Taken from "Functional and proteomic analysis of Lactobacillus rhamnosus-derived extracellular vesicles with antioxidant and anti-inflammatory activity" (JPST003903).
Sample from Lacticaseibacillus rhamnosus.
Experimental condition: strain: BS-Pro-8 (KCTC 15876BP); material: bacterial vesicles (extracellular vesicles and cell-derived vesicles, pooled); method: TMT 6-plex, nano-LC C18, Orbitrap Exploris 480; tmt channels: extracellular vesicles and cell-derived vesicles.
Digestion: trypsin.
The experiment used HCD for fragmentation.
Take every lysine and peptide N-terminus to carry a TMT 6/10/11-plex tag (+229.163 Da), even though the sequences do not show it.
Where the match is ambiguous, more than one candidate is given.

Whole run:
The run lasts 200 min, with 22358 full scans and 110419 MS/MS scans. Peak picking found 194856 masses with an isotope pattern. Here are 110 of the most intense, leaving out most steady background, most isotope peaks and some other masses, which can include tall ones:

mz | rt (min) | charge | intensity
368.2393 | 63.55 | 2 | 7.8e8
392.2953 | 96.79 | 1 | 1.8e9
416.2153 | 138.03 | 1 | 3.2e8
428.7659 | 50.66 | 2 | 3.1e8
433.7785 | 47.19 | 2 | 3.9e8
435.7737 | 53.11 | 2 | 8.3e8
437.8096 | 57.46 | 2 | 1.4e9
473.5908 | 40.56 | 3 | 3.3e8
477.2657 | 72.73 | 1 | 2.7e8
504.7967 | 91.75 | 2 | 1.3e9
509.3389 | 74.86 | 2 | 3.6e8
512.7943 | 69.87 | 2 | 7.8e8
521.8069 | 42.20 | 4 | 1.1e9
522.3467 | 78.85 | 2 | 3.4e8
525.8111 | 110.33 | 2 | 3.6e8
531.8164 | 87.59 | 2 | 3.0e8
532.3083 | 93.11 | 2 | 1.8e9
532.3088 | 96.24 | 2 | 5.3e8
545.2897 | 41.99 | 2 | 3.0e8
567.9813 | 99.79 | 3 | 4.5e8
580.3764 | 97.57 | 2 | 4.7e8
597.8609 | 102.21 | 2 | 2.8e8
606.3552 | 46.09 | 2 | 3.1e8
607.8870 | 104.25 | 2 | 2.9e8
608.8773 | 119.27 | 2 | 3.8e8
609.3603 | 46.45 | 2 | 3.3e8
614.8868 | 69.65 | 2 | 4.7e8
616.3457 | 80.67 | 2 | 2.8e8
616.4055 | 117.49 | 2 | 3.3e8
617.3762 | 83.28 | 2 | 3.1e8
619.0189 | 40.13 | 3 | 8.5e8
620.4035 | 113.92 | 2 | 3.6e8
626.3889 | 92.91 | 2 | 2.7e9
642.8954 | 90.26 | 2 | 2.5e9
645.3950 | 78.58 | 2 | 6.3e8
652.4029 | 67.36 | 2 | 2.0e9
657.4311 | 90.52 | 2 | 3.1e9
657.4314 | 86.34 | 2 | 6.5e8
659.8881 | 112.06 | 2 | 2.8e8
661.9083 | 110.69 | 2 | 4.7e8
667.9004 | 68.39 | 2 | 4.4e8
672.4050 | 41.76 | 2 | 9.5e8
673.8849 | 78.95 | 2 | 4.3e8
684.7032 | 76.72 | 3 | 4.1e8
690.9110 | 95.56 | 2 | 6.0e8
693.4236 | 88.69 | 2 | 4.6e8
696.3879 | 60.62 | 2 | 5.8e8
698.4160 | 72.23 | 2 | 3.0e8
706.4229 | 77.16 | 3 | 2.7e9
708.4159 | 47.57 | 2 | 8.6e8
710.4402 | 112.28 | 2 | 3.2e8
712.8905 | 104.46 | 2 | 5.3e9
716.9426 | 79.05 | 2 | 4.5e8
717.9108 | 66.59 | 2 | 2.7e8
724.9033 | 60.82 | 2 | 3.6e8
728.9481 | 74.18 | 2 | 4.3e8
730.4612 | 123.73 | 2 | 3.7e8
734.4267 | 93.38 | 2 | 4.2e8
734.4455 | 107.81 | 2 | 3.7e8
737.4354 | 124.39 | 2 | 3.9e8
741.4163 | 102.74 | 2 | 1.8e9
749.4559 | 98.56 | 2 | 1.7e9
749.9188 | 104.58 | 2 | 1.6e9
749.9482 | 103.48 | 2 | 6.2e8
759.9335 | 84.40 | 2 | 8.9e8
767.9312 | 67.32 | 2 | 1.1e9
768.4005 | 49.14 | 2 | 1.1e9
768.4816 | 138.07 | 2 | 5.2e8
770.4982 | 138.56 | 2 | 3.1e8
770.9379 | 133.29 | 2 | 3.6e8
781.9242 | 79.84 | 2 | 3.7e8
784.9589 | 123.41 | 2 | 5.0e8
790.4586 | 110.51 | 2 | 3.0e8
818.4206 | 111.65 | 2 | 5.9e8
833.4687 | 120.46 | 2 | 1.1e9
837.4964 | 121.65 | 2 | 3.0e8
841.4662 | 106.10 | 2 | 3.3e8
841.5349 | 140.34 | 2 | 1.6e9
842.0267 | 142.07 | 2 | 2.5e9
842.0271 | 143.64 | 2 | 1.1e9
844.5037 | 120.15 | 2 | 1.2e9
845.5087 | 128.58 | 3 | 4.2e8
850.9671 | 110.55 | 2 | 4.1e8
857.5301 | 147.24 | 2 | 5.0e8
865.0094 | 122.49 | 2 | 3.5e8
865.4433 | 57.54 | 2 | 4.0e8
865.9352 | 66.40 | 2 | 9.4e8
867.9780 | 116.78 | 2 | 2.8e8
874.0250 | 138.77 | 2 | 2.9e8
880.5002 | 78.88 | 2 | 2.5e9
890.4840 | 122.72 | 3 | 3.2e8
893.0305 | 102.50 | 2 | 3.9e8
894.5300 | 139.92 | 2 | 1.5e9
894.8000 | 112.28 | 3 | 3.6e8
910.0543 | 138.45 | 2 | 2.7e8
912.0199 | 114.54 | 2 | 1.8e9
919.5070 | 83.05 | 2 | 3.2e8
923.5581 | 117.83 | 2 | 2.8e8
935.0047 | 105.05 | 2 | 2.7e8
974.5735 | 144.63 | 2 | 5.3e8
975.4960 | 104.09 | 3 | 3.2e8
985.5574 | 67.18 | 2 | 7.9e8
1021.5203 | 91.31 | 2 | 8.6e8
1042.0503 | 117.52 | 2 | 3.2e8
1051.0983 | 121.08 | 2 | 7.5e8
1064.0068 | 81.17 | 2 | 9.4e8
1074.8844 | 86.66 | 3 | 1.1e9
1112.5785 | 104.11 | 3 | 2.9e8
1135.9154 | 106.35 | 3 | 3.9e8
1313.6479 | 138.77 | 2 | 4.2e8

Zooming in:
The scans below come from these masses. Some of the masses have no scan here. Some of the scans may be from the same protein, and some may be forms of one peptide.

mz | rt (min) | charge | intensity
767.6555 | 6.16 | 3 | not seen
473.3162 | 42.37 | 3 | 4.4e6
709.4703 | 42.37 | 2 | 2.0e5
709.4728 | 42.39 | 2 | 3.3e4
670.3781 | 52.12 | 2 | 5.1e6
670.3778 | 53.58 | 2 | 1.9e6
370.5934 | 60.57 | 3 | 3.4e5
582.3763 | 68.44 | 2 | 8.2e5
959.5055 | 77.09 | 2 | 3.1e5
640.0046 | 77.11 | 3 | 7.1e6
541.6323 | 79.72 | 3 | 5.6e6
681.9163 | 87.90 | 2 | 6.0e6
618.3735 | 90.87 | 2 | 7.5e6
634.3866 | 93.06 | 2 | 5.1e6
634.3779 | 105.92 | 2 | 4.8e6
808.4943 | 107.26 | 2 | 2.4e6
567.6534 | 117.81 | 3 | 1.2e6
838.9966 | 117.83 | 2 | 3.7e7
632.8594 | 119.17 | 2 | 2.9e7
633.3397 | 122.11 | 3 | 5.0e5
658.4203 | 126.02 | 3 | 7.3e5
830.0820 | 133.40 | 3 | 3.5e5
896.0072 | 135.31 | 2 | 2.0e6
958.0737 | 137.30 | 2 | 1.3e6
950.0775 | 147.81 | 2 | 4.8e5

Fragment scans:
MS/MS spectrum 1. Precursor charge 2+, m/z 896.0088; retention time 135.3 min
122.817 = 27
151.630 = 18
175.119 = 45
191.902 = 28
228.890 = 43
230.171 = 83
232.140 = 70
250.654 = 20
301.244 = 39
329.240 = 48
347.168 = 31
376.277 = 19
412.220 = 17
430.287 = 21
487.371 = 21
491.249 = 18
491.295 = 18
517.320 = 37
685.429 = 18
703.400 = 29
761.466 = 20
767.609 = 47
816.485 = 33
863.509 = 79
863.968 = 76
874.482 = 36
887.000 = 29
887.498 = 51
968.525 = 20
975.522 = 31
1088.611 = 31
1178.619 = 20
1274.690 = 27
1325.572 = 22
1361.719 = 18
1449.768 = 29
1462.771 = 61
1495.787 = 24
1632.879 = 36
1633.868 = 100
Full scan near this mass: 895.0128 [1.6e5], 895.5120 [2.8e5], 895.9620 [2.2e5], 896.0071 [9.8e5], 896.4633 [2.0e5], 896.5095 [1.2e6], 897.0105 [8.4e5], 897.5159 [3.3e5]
Suggested sequence: VTSWLTASTNVLNR
Est. probability: 90%
Fragment assignments: 175.12 is y1, 230.17 is intact tag, 301.24 is a1, 329.24 is b1, 430.29 is b2, 517.32 is b3, 703.40 is b4, 816.49 is b5, 874.48 is y8, 887.00 is precursor-H2O++, 887.50 is precursor-NH3++, 975.52 is y9, 1088.61 is y10, 1274.69 is y11, 1361.72 is y12, 1462.77 is y13

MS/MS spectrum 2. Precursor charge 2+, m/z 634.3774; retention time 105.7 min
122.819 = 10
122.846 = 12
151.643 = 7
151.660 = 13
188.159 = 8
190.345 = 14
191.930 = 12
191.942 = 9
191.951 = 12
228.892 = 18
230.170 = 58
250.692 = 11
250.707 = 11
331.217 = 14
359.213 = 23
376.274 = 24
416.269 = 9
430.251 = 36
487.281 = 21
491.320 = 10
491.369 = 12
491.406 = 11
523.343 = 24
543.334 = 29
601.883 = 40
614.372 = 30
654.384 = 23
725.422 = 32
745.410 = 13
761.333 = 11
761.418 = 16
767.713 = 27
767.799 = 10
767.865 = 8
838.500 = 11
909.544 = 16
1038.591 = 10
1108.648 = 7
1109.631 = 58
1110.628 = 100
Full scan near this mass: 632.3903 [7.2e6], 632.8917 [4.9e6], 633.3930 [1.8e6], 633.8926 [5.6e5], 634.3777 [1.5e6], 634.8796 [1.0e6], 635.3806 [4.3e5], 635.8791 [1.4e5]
Suggested sequence: EAIAMFK
Est. probability: 99%
Fragment assignments: 230.17 is intact tag, 331.22 is a1, 359.21 is b1, 376.27 is y1, 430.25 is b2, 523.34 is y2, 543.33 is b3, 614.37 is b4, 654.38 is y3, 725.42 is y4, 745.41 is b5, 838.50 is y5, 909.54 is y6

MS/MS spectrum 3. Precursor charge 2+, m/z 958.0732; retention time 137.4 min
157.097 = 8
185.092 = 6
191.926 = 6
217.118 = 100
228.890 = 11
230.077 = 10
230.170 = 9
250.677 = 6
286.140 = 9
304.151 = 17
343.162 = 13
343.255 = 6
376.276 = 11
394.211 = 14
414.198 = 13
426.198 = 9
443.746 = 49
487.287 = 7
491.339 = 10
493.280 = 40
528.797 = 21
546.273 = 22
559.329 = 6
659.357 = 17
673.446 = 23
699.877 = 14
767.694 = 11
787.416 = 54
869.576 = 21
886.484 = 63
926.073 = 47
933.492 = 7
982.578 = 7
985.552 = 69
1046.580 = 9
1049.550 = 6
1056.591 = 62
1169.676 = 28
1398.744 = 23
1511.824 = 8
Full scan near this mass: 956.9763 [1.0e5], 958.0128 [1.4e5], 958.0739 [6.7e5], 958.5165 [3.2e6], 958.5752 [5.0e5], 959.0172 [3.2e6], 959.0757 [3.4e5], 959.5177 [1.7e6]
Suggested sequence: ISEM[+15.9949]LNIPVPSIK
Est. probability: 90%
Fragment assignments: 230.17 is intact tag, 343.26 is b1, 376.28 is y1, 559.33 is b3, 673.45 is y4, 926.07 is precursor-CH4SO++, 933.49 is b6, 982.58 is b7-CH4SO, 1046.58 is b7

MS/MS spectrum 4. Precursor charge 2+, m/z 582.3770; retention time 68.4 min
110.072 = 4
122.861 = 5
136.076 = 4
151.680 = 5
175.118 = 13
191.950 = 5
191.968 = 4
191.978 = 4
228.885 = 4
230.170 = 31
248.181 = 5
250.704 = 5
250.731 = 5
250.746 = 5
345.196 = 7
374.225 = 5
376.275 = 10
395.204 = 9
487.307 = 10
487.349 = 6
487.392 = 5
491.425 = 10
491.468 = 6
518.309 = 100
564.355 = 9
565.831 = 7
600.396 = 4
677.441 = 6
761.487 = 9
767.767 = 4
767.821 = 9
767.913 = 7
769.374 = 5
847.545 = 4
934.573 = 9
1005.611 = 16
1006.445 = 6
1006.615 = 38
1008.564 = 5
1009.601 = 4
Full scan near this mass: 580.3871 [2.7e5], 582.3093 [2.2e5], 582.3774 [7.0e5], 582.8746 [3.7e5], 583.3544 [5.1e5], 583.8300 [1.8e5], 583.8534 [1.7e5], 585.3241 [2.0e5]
Suggested sequence: SGILTSK
Est. probability: 90%
Fragment assignments: 230.17 is intact tag, 374.23 is b2, 376.28 is y1, 487.31 is b3, 564.36 is y3, 600.40 is b4, 677.44 is y4, 847.55 is y6

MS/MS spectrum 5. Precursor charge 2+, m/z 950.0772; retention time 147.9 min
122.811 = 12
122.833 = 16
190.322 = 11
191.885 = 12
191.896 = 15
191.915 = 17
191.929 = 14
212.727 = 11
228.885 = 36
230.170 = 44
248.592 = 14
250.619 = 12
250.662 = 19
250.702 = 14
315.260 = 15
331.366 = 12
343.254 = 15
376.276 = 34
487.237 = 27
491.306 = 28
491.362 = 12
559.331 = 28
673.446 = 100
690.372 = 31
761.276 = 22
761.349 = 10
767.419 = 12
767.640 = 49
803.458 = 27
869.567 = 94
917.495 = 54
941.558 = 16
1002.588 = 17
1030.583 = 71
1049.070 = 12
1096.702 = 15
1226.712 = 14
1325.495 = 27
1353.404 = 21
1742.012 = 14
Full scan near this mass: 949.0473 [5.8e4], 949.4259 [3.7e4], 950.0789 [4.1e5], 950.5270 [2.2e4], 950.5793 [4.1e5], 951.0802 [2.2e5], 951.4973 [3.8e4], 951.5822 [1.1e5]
Relative to scan 3, the neutral mass is about 15.99 Da lighter. Shared peaks include scan 3's b1, b3, y1 and y4. Shifted by that mass: that scan's b6 to 917.50, b7 to 1030.58.
Suggested sequence: ISEMLNIPVPSIK
Est. probability: 99%
Fragment assignments: 230.17 is intact tag, 315.26 is a1, 343.25 is b1, 376.28 is y1, 559.33 is b3, 673.45 is y4, 690.37 is b4, 803.46 is b5, 869.57 is y6, 917.50 is b6, 941.56 is precursor-NH3++, 1002.59 is a7, 1030.58 is b7, 1096.70 is y8, 1226.71 is b9

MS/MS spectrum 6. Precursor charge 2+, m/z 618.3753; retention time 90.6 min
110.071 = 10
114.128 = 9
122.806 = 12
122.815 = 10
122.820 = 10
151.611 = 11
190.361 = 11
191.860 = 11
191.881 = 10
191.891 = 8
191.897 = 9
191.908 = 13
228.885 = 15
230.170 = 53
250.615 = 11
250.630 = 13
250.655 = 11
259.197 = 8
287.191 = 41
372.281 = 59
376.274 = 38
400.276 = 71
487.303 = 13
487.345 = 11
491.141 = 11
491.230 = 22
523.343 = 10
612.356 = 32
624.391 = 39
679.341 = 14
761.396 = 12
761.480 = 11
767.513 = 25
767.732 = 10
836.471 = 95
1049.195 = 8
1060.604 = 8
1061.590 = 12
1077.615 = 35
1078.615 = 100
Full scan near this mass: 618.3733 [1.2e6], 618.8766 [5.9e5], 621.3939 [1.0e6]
Suggested sequence: GIPDTFK
Est. probability: 75%
Next best: anything else [25%]
Fragment assignments: 230.17 is intact tag, 259.20 is a1, 287.19 is b1, 372.28 is a2, 376.27 is y1, 400.28 is b2, 523.34 is y2, 612.36 is b4, 624.39 is y3, 836.47 is y5

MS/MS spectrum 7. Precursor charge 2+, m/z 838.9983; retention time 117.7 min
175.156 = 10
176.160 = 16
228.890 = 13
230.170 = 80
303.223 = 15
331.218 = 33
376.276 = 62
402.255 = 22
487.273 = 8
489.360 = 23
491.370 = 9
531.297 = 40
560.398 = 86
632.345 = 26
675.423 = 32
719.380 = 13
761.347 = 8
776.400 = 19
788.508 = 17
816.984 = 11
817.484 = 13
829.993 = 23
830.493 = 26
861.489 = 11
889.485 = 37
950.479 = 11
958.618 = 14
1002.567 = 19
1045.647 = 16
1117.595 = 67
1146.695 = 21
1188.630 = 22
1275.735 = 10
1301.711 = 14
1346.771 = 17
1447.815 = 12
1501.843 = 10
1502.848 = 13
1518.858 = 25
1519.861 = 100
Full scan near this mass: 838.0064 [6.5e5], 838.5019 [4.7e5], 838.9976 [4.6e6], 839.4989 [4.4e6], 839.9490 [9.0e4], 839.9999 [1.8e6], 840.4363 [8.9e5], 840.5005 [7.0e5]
Suggested sequence: TAETSGLIDALK
Est. probability: 99%
Fragment assignments: 230.17 is intact tag, 303.22 is a1, 331.22 is b1, 376.28 is y1, 402.26 is b2, 489.36 is y2, 531.30 is b3, 560.40 is y3, 632.35 is b4, 675.42 is y4, 719.38 is b5, 776.40 is b6, 788.51 is y5, 829.99 is precursor-H2O++, 830.49 is precursor-H2O++ M+1, 861.49 is a7, 889.49 is b7, 958.62 is y7, 1002.57 is b8, 1045.65 is y8, 1117.60 is b9, 1146.70 is y9, 1188.63 is b10, 1275.74 is y10, 1301.71 is b11, 1346.77 is y11

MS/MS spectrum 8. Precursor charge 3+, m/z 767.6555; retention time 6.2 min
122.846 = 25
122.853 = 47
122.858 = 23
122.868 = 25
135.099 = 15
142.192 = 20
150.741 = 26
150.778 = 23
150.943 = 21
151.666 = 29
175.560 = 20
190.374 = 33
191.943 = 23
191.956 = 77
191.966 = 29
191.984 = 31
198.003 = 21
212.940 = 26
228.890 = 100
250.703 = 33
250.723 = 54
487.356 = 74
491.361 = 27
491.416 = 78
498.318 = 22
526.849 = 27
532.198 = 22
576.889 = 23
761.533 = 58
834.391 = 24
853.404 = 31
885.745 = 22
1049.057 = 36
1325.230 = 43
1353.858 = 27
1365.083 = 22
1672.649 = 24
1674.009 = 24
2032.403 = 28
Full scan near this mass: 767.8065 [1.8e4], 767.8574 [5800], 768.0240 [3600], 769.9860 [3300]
Suggested sequence: no peptide assigned

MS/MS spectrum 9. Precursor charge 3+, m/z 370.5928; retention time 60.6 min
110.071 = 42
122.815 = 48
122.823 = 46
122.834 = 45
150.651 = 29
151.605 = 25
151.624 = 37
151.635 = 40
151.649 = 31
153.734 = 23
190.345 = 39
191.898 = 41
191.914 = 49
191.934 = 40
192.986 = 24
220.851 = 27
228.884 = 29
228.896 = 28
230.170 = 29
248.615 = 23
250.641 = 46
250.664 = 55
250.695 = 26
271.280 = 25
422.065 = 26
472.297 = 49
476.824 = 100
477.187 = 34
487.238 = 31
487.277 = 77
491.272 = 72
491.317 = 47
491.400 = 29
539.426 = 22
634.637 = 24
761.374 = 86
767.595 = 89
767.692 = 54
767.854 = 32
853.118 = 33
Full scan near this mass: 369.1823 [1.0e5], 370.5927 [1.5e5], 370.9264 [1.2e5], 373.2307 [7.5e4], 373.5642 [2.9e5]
Suggested sequence: no confident match

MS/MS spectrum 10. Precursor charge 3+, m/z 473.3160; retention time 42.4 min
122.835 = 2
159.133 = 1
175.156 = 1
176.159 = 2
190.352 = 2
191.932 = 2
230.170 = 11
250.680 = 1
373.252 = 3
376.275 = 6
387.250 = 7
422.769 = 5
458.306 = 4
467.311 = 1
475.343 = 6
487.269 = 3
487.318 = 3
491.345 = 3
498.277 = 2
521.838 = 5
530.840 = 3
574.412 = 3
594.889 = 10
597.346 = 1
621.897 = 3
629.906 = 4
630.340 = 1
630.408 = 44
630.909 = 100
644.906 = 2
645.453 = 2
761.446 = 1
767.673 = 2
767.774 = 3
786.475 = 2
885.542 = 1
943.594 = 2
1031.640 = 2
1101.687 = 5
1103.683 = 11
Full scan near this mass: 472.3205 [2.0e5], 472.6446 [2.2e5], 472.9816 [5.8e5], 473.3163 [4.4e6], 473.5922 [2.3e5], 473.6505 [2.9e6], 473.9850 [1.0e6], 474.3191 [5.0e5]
Suggested sequence: GKEAVVK
Est. probability: 90%
Fragment assignments: 230.17 is intact tag, 376.28 is y1, 387.25 is b3++, 422.77 is b4++, 467.31 is precursor-H2O+++, 475.34 is y2, 521.84 is b6++, 574.41 is y3, 645.45 is y4, 943.59 is b5

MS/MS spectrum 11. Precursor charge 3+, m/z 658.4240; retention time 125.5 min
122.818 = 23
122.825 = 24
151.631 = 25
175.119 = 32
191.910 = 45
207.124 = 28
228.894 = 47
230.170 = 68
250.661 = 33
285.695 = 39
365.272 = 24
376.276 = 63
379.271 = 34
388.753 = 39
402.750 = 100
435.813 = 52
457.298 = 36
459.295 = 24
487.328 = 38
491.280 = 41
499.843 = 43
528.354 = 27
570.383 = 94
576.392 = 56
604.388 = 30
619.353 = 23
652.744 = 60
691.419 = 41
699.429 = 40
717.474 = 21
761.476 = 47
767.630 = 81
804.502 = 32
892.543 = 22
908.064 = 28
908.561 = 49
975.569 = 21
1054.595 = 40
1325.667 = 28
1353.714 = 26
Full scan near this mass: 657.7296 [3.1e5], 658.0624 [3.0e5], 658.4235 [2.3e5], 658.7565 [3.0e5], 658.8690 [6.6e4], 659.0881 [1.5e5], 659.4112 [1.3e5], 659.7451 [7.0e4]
Suggested sequence: KAVIQGLNDSLK
Est. probability: 90%
Fragment assignments: 230.17 is intact tag, 376.28 is y1, 379.27 is b3++, 435.81 is b4++, 499.84 is b5++, 528.35 is b6++, 576.39 is y3, 652.74 is precursor-NH3+++, 691.42 is y4, 699.43 is b9++, 975.57 is y7
Apparently also in the isolation window: QVIPHIYSSIIDK, 3+, precursor 657.73. Ions: 457.30 is b2, 570.38 is b3, 604.39 is y3, 717.47 is y4, 804.50 is y5, 1054.60 is y7

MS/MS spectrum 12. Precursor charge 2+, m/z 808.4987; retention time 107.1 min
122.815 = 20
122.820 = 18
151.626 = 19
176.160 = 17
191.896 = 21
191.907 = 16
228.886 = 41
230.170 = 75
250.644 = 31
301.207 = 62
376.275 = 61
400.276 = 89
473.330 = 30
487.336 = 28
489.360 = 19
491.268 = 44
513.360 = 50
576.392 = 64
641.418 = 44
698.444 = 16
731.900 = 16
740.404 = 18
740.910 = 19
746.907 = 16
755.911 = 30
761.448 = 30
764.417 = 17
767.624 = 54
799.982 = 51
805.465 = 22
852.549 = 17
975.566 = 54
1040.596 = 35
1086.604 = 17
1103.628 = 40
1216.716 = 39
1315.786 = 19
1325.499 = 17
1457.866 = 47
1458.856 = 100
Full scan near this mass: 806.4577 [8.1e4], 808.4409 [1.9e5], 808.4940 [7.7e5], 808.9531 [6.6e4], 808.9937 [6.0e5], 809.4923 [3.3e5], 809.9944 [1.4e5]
Against scan 11, this peptide measures about 357.27 Da lighter. Shared peaks include that scan's y1, y3 and y7.
Suggested sequence: AVIQGLNDSLK
Est. probability: 99%
Fragment assignments: 230.17 is intact tag, 301.21 is b1, 376.28 is y1, 400.28 is b2, 489.36 is y2, 513.36 is b3, 576.39 is y3, 641.42 is b4, 698.44 is b5, 799.98 is precursor-NH3++, 805.47 is y5, 975.57 is y7, 1040.60 is b8, 1086.60 is y8-NH3, 1103.63 is y8, 1216.72 is y9, 1315.79 is y10

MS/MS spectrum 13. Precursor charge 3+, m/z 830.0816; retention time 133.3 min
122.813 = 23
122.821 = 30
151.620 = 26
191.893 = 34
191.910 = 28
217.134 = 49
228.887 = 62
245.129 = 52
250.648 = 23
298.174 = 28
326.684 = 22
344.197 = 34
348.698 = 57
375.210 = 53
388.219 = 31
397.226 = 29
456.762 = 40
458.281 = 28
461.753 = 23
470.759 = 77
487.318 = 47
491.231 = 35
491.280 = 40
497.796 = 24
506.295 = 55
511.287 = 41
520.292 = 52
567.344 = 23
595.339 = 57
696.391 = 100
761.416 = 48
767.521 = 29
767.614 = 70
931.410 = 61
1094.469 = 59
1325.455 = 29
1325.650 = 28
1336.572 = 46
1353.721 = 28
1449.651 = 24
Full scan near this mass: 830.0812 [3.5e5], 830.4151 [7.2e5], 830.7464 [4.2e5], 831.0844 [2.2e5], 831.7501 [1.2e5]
Suggested sequence: DLHTPFVLNQYSYNMFNR
Est. probability: 99%
Fragment assignments: 217.13 is internal PF-CO, 245.13 is internal PF, 298.17 is b3++, 344.20 is internal PFV, 348.70 is b4++, 388.22 is b5-H2O++, 397.23 is b5++, 458.28 is b2, 461.75 is b6-H2O++, 470.76 is b6++, 511.29 is b7-H2O++, 520.29 is b7++, 567.34 is a3, 595.34 is b3, 696.39 is b4, 931.41 is y7, 1094.47 is y8, 1336.57 is y10, 1449.65 is y11

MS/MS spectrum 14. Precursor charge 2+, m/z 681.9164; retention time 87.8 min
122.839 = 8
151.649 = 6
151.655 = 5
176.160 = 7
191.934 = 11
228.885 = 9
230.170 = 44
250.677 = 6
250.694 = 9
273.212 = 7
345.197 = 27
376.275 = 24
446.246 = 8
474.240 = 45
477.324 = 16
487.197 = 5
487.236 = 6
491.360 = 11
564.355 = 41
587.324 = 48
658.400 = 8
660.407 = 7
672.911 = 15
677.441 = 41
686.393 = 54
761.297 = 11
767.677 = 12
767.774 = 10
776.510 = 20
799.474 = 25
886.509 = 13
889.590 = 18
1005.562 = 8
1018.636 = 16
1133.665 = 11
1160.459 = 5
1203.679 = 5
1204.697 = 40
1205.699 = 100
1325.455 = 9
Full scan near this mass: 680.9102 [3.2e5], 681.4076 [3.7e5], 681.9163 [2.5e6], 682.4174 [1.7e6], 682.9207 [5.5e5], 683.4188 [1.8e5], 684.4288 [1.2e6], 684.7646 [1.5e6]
Suggested sequence: DELVISTK
Est. probability: 99%
Fragment assignments: 230.17 is intact tag, 345.20 is b1, 376.28 is y1, 446.25 is a2, 474.24 is b2, 477.32 is y2, 564.36 is y3, 587.32 is b3, 658.40 is a4, 660.41 is y4-NH3, 672.91 is precursor-H2O++, 677.44 is y4, 686.39 is b4, 776.51 is y5, 799.47 is b5, 886.51 is b6, 889.59 is y6, 1018.64 is y7

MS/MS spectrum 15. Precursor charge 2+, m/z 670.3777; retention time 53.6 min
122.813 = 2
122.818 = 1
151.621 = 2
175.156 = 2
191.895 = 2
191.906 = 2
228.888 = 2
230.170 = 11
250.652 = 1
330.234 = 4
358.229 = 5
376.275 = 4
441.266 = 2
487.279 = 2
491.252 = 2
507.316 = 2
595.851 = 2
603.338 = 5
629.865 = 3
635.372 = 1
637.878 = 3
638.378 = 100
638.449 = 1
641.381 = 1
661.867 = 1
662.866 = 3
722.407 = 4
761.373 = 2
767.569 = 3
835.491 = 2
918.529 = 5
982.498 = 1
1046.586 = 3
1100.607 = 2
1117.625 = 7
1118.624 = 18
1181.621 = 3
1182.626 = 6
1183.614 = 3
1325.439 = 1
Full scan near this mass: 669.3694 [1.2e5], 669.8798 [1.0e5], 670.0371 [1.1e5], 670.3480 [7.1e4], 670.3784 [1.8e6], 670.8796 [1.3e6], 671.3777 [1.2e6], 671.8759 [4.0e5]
Suggested sequence: QM[+15.9949]LSQMK
Est. probability: 90%
Fragment assignments: 230.17 is intact tag, 330.23 is a1, 358.23 is b1, 376.28 is y1, 441.27 is b2-CH4SO, 507.32 is y2, 635.37 is y3, 638.38 is precursor-CH4SO++, 641.38 is b4-CH4SO, 661.87 is precursor-NH3++, 722.41 is y4, 835.49 is y5, 918.53 is y6-CH4SO

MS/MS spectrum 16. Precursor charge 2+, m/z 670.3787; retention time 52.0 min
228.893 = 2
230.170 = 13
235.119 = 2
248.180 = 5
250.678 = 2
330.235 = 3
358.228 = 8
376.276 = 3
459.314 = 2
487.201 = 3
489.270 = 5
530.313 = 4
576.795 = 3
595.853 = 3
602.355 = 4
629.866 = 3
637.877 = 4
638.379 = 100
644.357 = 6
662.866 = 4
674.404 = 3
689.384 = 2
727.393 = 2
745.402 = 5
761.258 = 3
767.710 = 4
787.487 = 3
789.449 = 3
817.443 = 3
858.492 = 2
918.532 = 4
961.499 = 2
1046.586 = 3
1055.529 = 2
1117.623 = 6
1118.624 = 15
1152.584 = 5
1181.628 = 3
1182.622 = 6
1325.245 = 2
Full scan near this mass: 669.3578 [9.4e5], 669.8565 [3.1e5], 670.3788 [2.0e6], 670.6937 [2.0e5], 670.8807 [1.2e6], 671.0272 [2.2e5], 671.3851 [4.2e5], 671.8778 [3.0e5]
Suggested sequence: QMLSQM[+15.9949]K
Est. probability: 90%
Fragment assignments: 230.17 is intact tag, 330.24 is a1, 358.23 is b1, 376.28 is y1, 459.31 is y2-CH4SO, 489.27 is b2, 602.36 is b3, 638.38 is precursor-CH4SO++, 674.40 is y4-CH4SO, 689.38 is b4, 787.49 is y5-CH4SO, 789.45 is a5, 817.44 is b5, 918.53 is y6-CH4SO

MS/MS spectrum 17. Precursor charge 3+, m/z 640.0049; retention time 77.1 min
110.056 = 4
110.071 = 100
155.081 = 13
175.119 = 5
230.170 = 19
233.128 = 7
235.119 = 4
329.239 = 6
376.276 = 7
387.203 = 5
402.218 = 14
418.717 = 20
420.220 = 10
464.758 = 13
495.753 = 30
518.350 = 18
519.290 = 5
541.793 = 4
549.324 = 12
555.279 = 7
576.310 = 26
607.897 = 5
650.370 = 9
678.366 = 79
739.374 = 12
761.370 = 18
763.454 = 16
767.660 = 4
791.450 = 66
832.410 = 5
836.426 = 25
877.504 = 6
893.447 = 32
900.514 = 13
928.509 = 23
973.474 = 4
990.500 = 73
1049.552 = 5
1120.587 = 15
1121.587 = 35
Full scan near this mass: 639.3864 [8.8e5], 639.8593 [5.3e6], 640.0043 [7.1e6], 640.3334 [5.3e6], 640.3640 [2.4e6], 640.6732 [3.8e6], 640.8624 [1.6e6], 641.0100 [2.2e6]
Suggested sequence: VGYEIHPGPYGVGTSR
Est. probability: 99%
Fragment assignments: 110.07 is H immonium, 155.08 is internal PG, 175.12 is y1, 230.17 is intact tag, 235.12 is internal HP, 329.24 is b1, 418.72 is y8++, 420.22 is y4, 464.76 is b6++, 495.75 is y10++, 519.29 is y5, 541.79 is b8++, 549.32 is b3, 555.28 is y11-H2O++, 576.31 is y6, 650.37 is a4, 678.37 is b4, 739.37 is y7, 763.45 is a5, 791.45 is b5, 836.43 is y8, 893.45 is y9, 900.51 is a6, 928.51 is b6, 973.47 is y10-NH3, 990.50 is y10

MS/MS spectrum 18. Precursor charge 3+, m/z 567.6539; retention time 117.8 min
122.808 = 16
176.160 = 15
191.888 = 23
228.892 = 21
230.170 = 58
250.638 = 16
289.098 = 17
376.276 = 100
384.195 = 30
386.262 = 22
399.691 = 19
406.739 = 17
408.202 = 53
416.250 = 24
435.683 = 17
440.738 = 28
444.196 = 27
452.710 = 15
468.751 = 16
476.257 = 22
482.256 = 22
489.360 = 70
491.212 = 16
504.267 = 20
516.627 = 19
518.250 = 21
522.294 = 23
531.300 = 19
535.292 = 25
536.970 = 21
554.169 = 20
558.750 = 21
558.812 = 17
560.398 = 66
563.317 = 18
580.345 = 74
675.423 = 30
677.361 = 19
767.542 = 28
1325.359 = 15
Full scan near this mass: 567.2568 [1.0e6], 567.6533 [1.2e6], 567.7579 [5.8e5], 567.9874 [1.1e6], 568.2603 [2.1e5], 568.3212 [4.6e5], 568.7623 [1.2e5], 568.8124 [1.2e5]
Suggested sequence: TAETSGLIDALK, carrying an aluminium ion in place of three protons (+23.958 Da) at an undetermined site
Est. probability: 40%
Next best: anything else [60%]
Fragment assignments: 230.17 is intact tag, 376.28 is y1, 406.74 is y5++, 489.36 is y2, 531.30 is b3, 560.40 is y3, 677.36 is y11-NH3++

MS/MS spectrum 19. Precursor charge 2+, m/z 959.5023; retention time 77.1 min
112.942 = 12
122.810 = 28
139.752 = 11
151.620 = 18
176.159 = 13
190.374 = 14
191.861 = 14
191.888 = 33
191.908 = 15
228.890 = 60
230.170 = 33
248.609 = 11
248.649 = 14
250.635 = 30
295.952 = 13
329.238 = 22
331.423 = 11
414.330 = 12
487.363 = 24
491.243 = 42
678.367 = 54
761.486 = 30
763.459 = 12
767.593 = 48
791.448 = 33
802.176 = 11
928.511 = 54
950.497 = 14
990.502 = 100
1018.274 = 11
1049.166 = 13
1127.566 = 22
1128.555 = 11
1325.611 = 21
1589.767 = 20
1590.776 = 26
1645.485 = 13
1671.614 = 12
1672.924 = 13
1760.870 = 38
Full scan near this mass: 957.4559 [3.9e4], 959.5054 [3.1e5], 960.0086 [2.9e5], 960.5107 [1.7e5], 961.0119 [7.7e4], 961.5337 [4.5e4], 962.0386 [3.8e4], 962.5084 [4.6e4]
The same neutral mass as scan 17, in a different charge state and at about the same time. The peaks in common include scan 17's b1, b4, b5, b6 and y10.
Suggested sequence: VGYEIHPGPYGVGTSR
Est. probability: 90%
Fragment assignments: 230.17 is intact tag, 329.24 is b1, 678.37 is b4, 763.46 is a5, 791.45 is b5, 928.51 is b6, 950.50 is precursor-H2O++, 990.50 is y10, 1127.57 is y11, 1589.77 is y15, 1590.78 is y15 M+1

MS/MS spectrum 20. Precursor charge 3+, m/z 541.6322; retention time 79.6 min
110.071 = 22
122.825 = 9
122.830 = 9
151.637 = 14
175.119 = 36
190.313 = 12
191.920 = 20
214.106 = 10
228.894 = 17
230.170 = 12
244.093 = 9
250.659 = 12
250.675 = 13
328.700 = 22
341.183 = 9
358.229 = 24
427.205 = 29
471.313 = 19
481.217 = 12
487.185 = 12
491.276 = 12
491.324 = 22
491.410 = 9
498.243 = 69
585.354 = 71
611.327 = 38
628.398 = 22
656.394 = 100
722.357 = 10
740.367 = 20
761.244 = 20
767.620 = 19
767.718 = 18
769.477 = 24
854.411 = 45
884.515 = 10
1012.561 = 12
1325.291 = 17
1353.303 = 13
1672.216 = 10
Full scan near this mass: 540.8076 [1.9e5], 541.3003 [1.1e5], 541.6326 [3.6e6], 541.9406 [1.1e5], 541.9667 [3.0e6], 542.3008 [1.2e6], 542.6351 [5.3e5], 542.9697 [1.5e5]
Suggested sequence: QLNALNEIAHDR
Est. probability: 99%
Fragment assignments: 110.07 is H immonium, 175.12 is y1, 214.11 is y3++, 230.17 is intact tag, 244.09 is internal NE, 358.23 is b1, 427.21 is y3, 471.31 is b2, 481.22 is y4-NH3, 498.24 is y4, 585.35 is b3, 611.33 is y5, 628.40 is a4, 656.39 is b4, 722.36 is y6-H2O, 740.37 is y6, 769.48 is b5, 854.41 is y7, 1012.56 is b7

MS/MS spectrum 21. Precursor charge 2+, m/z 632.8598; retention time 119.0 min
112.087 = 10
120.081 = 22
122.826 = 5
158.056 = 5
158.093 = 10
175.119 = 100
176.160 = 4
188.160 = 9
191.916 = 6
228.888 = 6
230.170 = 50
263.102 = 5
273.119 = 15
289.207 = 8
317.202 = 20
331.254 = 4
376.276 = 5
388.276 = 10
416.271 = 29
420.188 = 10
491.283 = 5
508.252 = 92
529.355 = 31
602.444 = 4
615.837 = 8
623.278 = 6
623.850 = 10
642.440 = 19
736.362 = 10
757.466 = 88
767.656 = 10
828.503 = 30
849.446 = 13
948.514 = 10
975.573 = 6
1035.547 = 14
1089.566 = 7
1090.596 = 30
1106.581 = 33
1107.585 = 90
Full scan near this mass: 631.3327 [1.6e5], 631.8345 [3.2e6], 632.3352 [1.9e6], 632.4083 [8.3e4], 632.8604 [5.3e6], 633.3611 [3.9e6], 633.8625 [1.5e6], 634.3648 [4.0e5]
Suggested sequence: SVILDAFDR
Est. probability: 99%
Fragment assignments: 112.09 is R-NH3 immonium, 120.08 is F immonium, 158.09 is y1-NH3, 175.12 is y1, 230.17 is intact tag, 263.10 is internal FD, 273.12 is y2-NH3, 289.21 is a1, 317.20 is b1, 388.28 is a2, 416.27 is b2, 420.19 is y3-NH3, 508.25 is y4, 529.36 is b3, 623.28 is y5, 623.85 is precursor-H2O++, 642.44 is b4, 736.36 is y6, 757.47 is b5, 828.50 is b6, 849.45 is y7, 948.51 is y8, 975.57 is b7, 1090.60 is b8

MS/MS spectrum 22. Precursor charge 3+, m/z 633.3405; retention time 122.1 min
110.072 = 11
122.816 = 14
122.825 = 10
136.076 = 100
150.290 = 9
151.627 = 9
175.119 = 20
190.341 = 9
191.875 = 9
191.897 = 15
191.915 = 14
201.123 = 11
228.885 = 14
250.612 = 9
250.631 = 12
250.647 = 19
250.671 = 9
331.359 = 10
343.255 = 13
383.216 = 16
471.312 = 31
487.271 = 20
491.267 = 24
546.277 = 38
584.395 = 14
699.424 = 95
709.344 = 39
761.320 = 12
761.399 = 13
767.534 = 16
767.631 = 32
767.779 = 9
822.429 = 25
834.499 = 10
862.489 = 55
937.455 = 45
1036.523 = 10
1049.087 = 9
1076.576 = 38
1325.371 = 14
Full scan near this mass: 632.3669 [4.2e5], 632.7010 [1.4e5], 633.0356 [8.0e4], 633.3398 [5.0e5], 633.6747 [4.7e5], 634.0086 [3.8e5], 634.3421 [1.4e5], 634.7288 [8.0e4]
Suggested sequence: LQLDYVDIYYAHR
Est. probability: 99%
Fragment assignments: 110.07 is H immonium, 136.08 is Y immonium, 175.12 is y1, 343.26 is b1, 383.22 is y3, 471.31 is b2, 546.28 is y4, 584.40 is b3, 699.42 is b4, 709.34 is y5, 822.43 is y6, 834.50 is a5, 862.49 is b5, 937.46 is y7, 1036.52 is y8, 1076.58 is b7

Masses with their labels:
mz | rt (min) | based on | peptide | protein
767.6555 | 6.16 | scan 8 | no label | -
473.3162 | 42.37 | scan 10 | GKEAVVK | Aldo/keto reductase (A0A508YIR1)
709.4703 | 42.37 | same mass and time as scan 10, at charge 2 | GKEAVVK | Aldo/keto reductase (A0A508YIR1)
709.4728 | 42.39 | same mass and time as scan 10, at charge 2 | GKEAVVK | Aldo/keto reductase (A0A508YIR1)
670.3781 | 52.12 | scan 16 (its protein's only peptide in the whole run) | QMLSQM[+15.9949]K | rpmI (rests on one peptide)
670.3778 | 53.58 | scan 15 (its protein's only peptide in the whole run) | QM[+15.9949]LSQMK | rpmI (rests on one peptide)
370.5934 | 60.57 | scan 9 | no label | -
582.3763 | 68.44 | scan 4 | SGILTSK | Rrf2 family transcriptional regulator (A0AB74IA75)
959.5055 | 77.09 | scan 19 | VGYEIHPGPYGVGTSR | Aldo/keto reductase (A0A508YIR1)
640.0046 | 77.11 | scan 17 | VGYEIHPGPYGVGTSR | Aldo/keto reductase (A0A508YIR1)
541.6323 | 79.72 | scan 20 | QLNALNEIAHDR | Aldo/keto reductase (A0A508YIR1)
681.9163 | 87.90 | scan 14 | DELVISTK | Aldo/keto reductase (A0A508YIR1)
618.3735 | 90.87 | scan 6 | GIPDTFK (uncertain) | Aldo/keto reductase (A0A508YIR1), if the peptide is right
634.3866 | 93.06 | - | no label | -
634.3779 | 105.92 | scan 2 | EAIAMFK | Aldo/keto reductase (A0A508YIR1)
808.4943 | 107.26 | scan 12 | AVIQGLNDSLK | Aldo/keto reductase (A0A508YIR1)
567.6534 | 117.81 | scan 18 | TAETSGLIDALK and an aluminium ion in place of three protons (+23.958 Da), position not fixed by the fragments (only a guess) | Aldo/keto reductase (A0A508YIR1), if the peptide is right
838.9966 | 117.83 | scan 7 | TAETSGLIDALK | Aldo/keto reductase (A0A508YIR1)
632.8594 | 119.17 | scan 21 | SVILDAFDR | Aldo/keto reductase (A0A508YIR1)
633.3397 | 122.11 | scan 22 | LQLDYVDIYYAHR | Aldo/keto reductase (A0A508YIR1)
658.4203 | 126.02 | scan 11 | KAVIQGLNDSLK | Aldo/keto reductase (A0A508YIR1)
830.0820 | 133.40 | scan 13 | DLHTPFVLNQYSYNMFNR | Aldo/keto reductase (A0A508YIR1)
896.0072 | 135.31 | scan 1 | VTSWLTASTNVLNR | Rrf2 family transcriptional regulator (A0AB74IA75)
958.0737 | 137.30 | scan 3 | ISEM[+15.9949]LNIPVPSIK | Rrf2 family transcriptional regulator (A0AB74IA75)
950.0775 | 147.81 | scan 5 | ISEMLNIPVPSIK | Rrf2 family transcriptional regulator (A0AB74IA75)

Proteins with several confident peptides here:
- Scans 1, 3, 4 and 5: 3 peptides of Rrf2 family transcriptional regulator (E6L36_02740, A0AB74IA75). These scans cover residues 34-46, 55-61 and 110-123 of its 146 residues.
- Scans 2, 7, 10, 11, 12, 13, 14, 17, 19, 20, 21 and 22: 11 peptides of Aldo/keto reductase (E6L36_01500, A0A508YIR1). These scans cover residues 46-54, 94-129, 131-143, 181-217 and 259-277 of its 334 residues. Scans 6 and 18 may belong here too.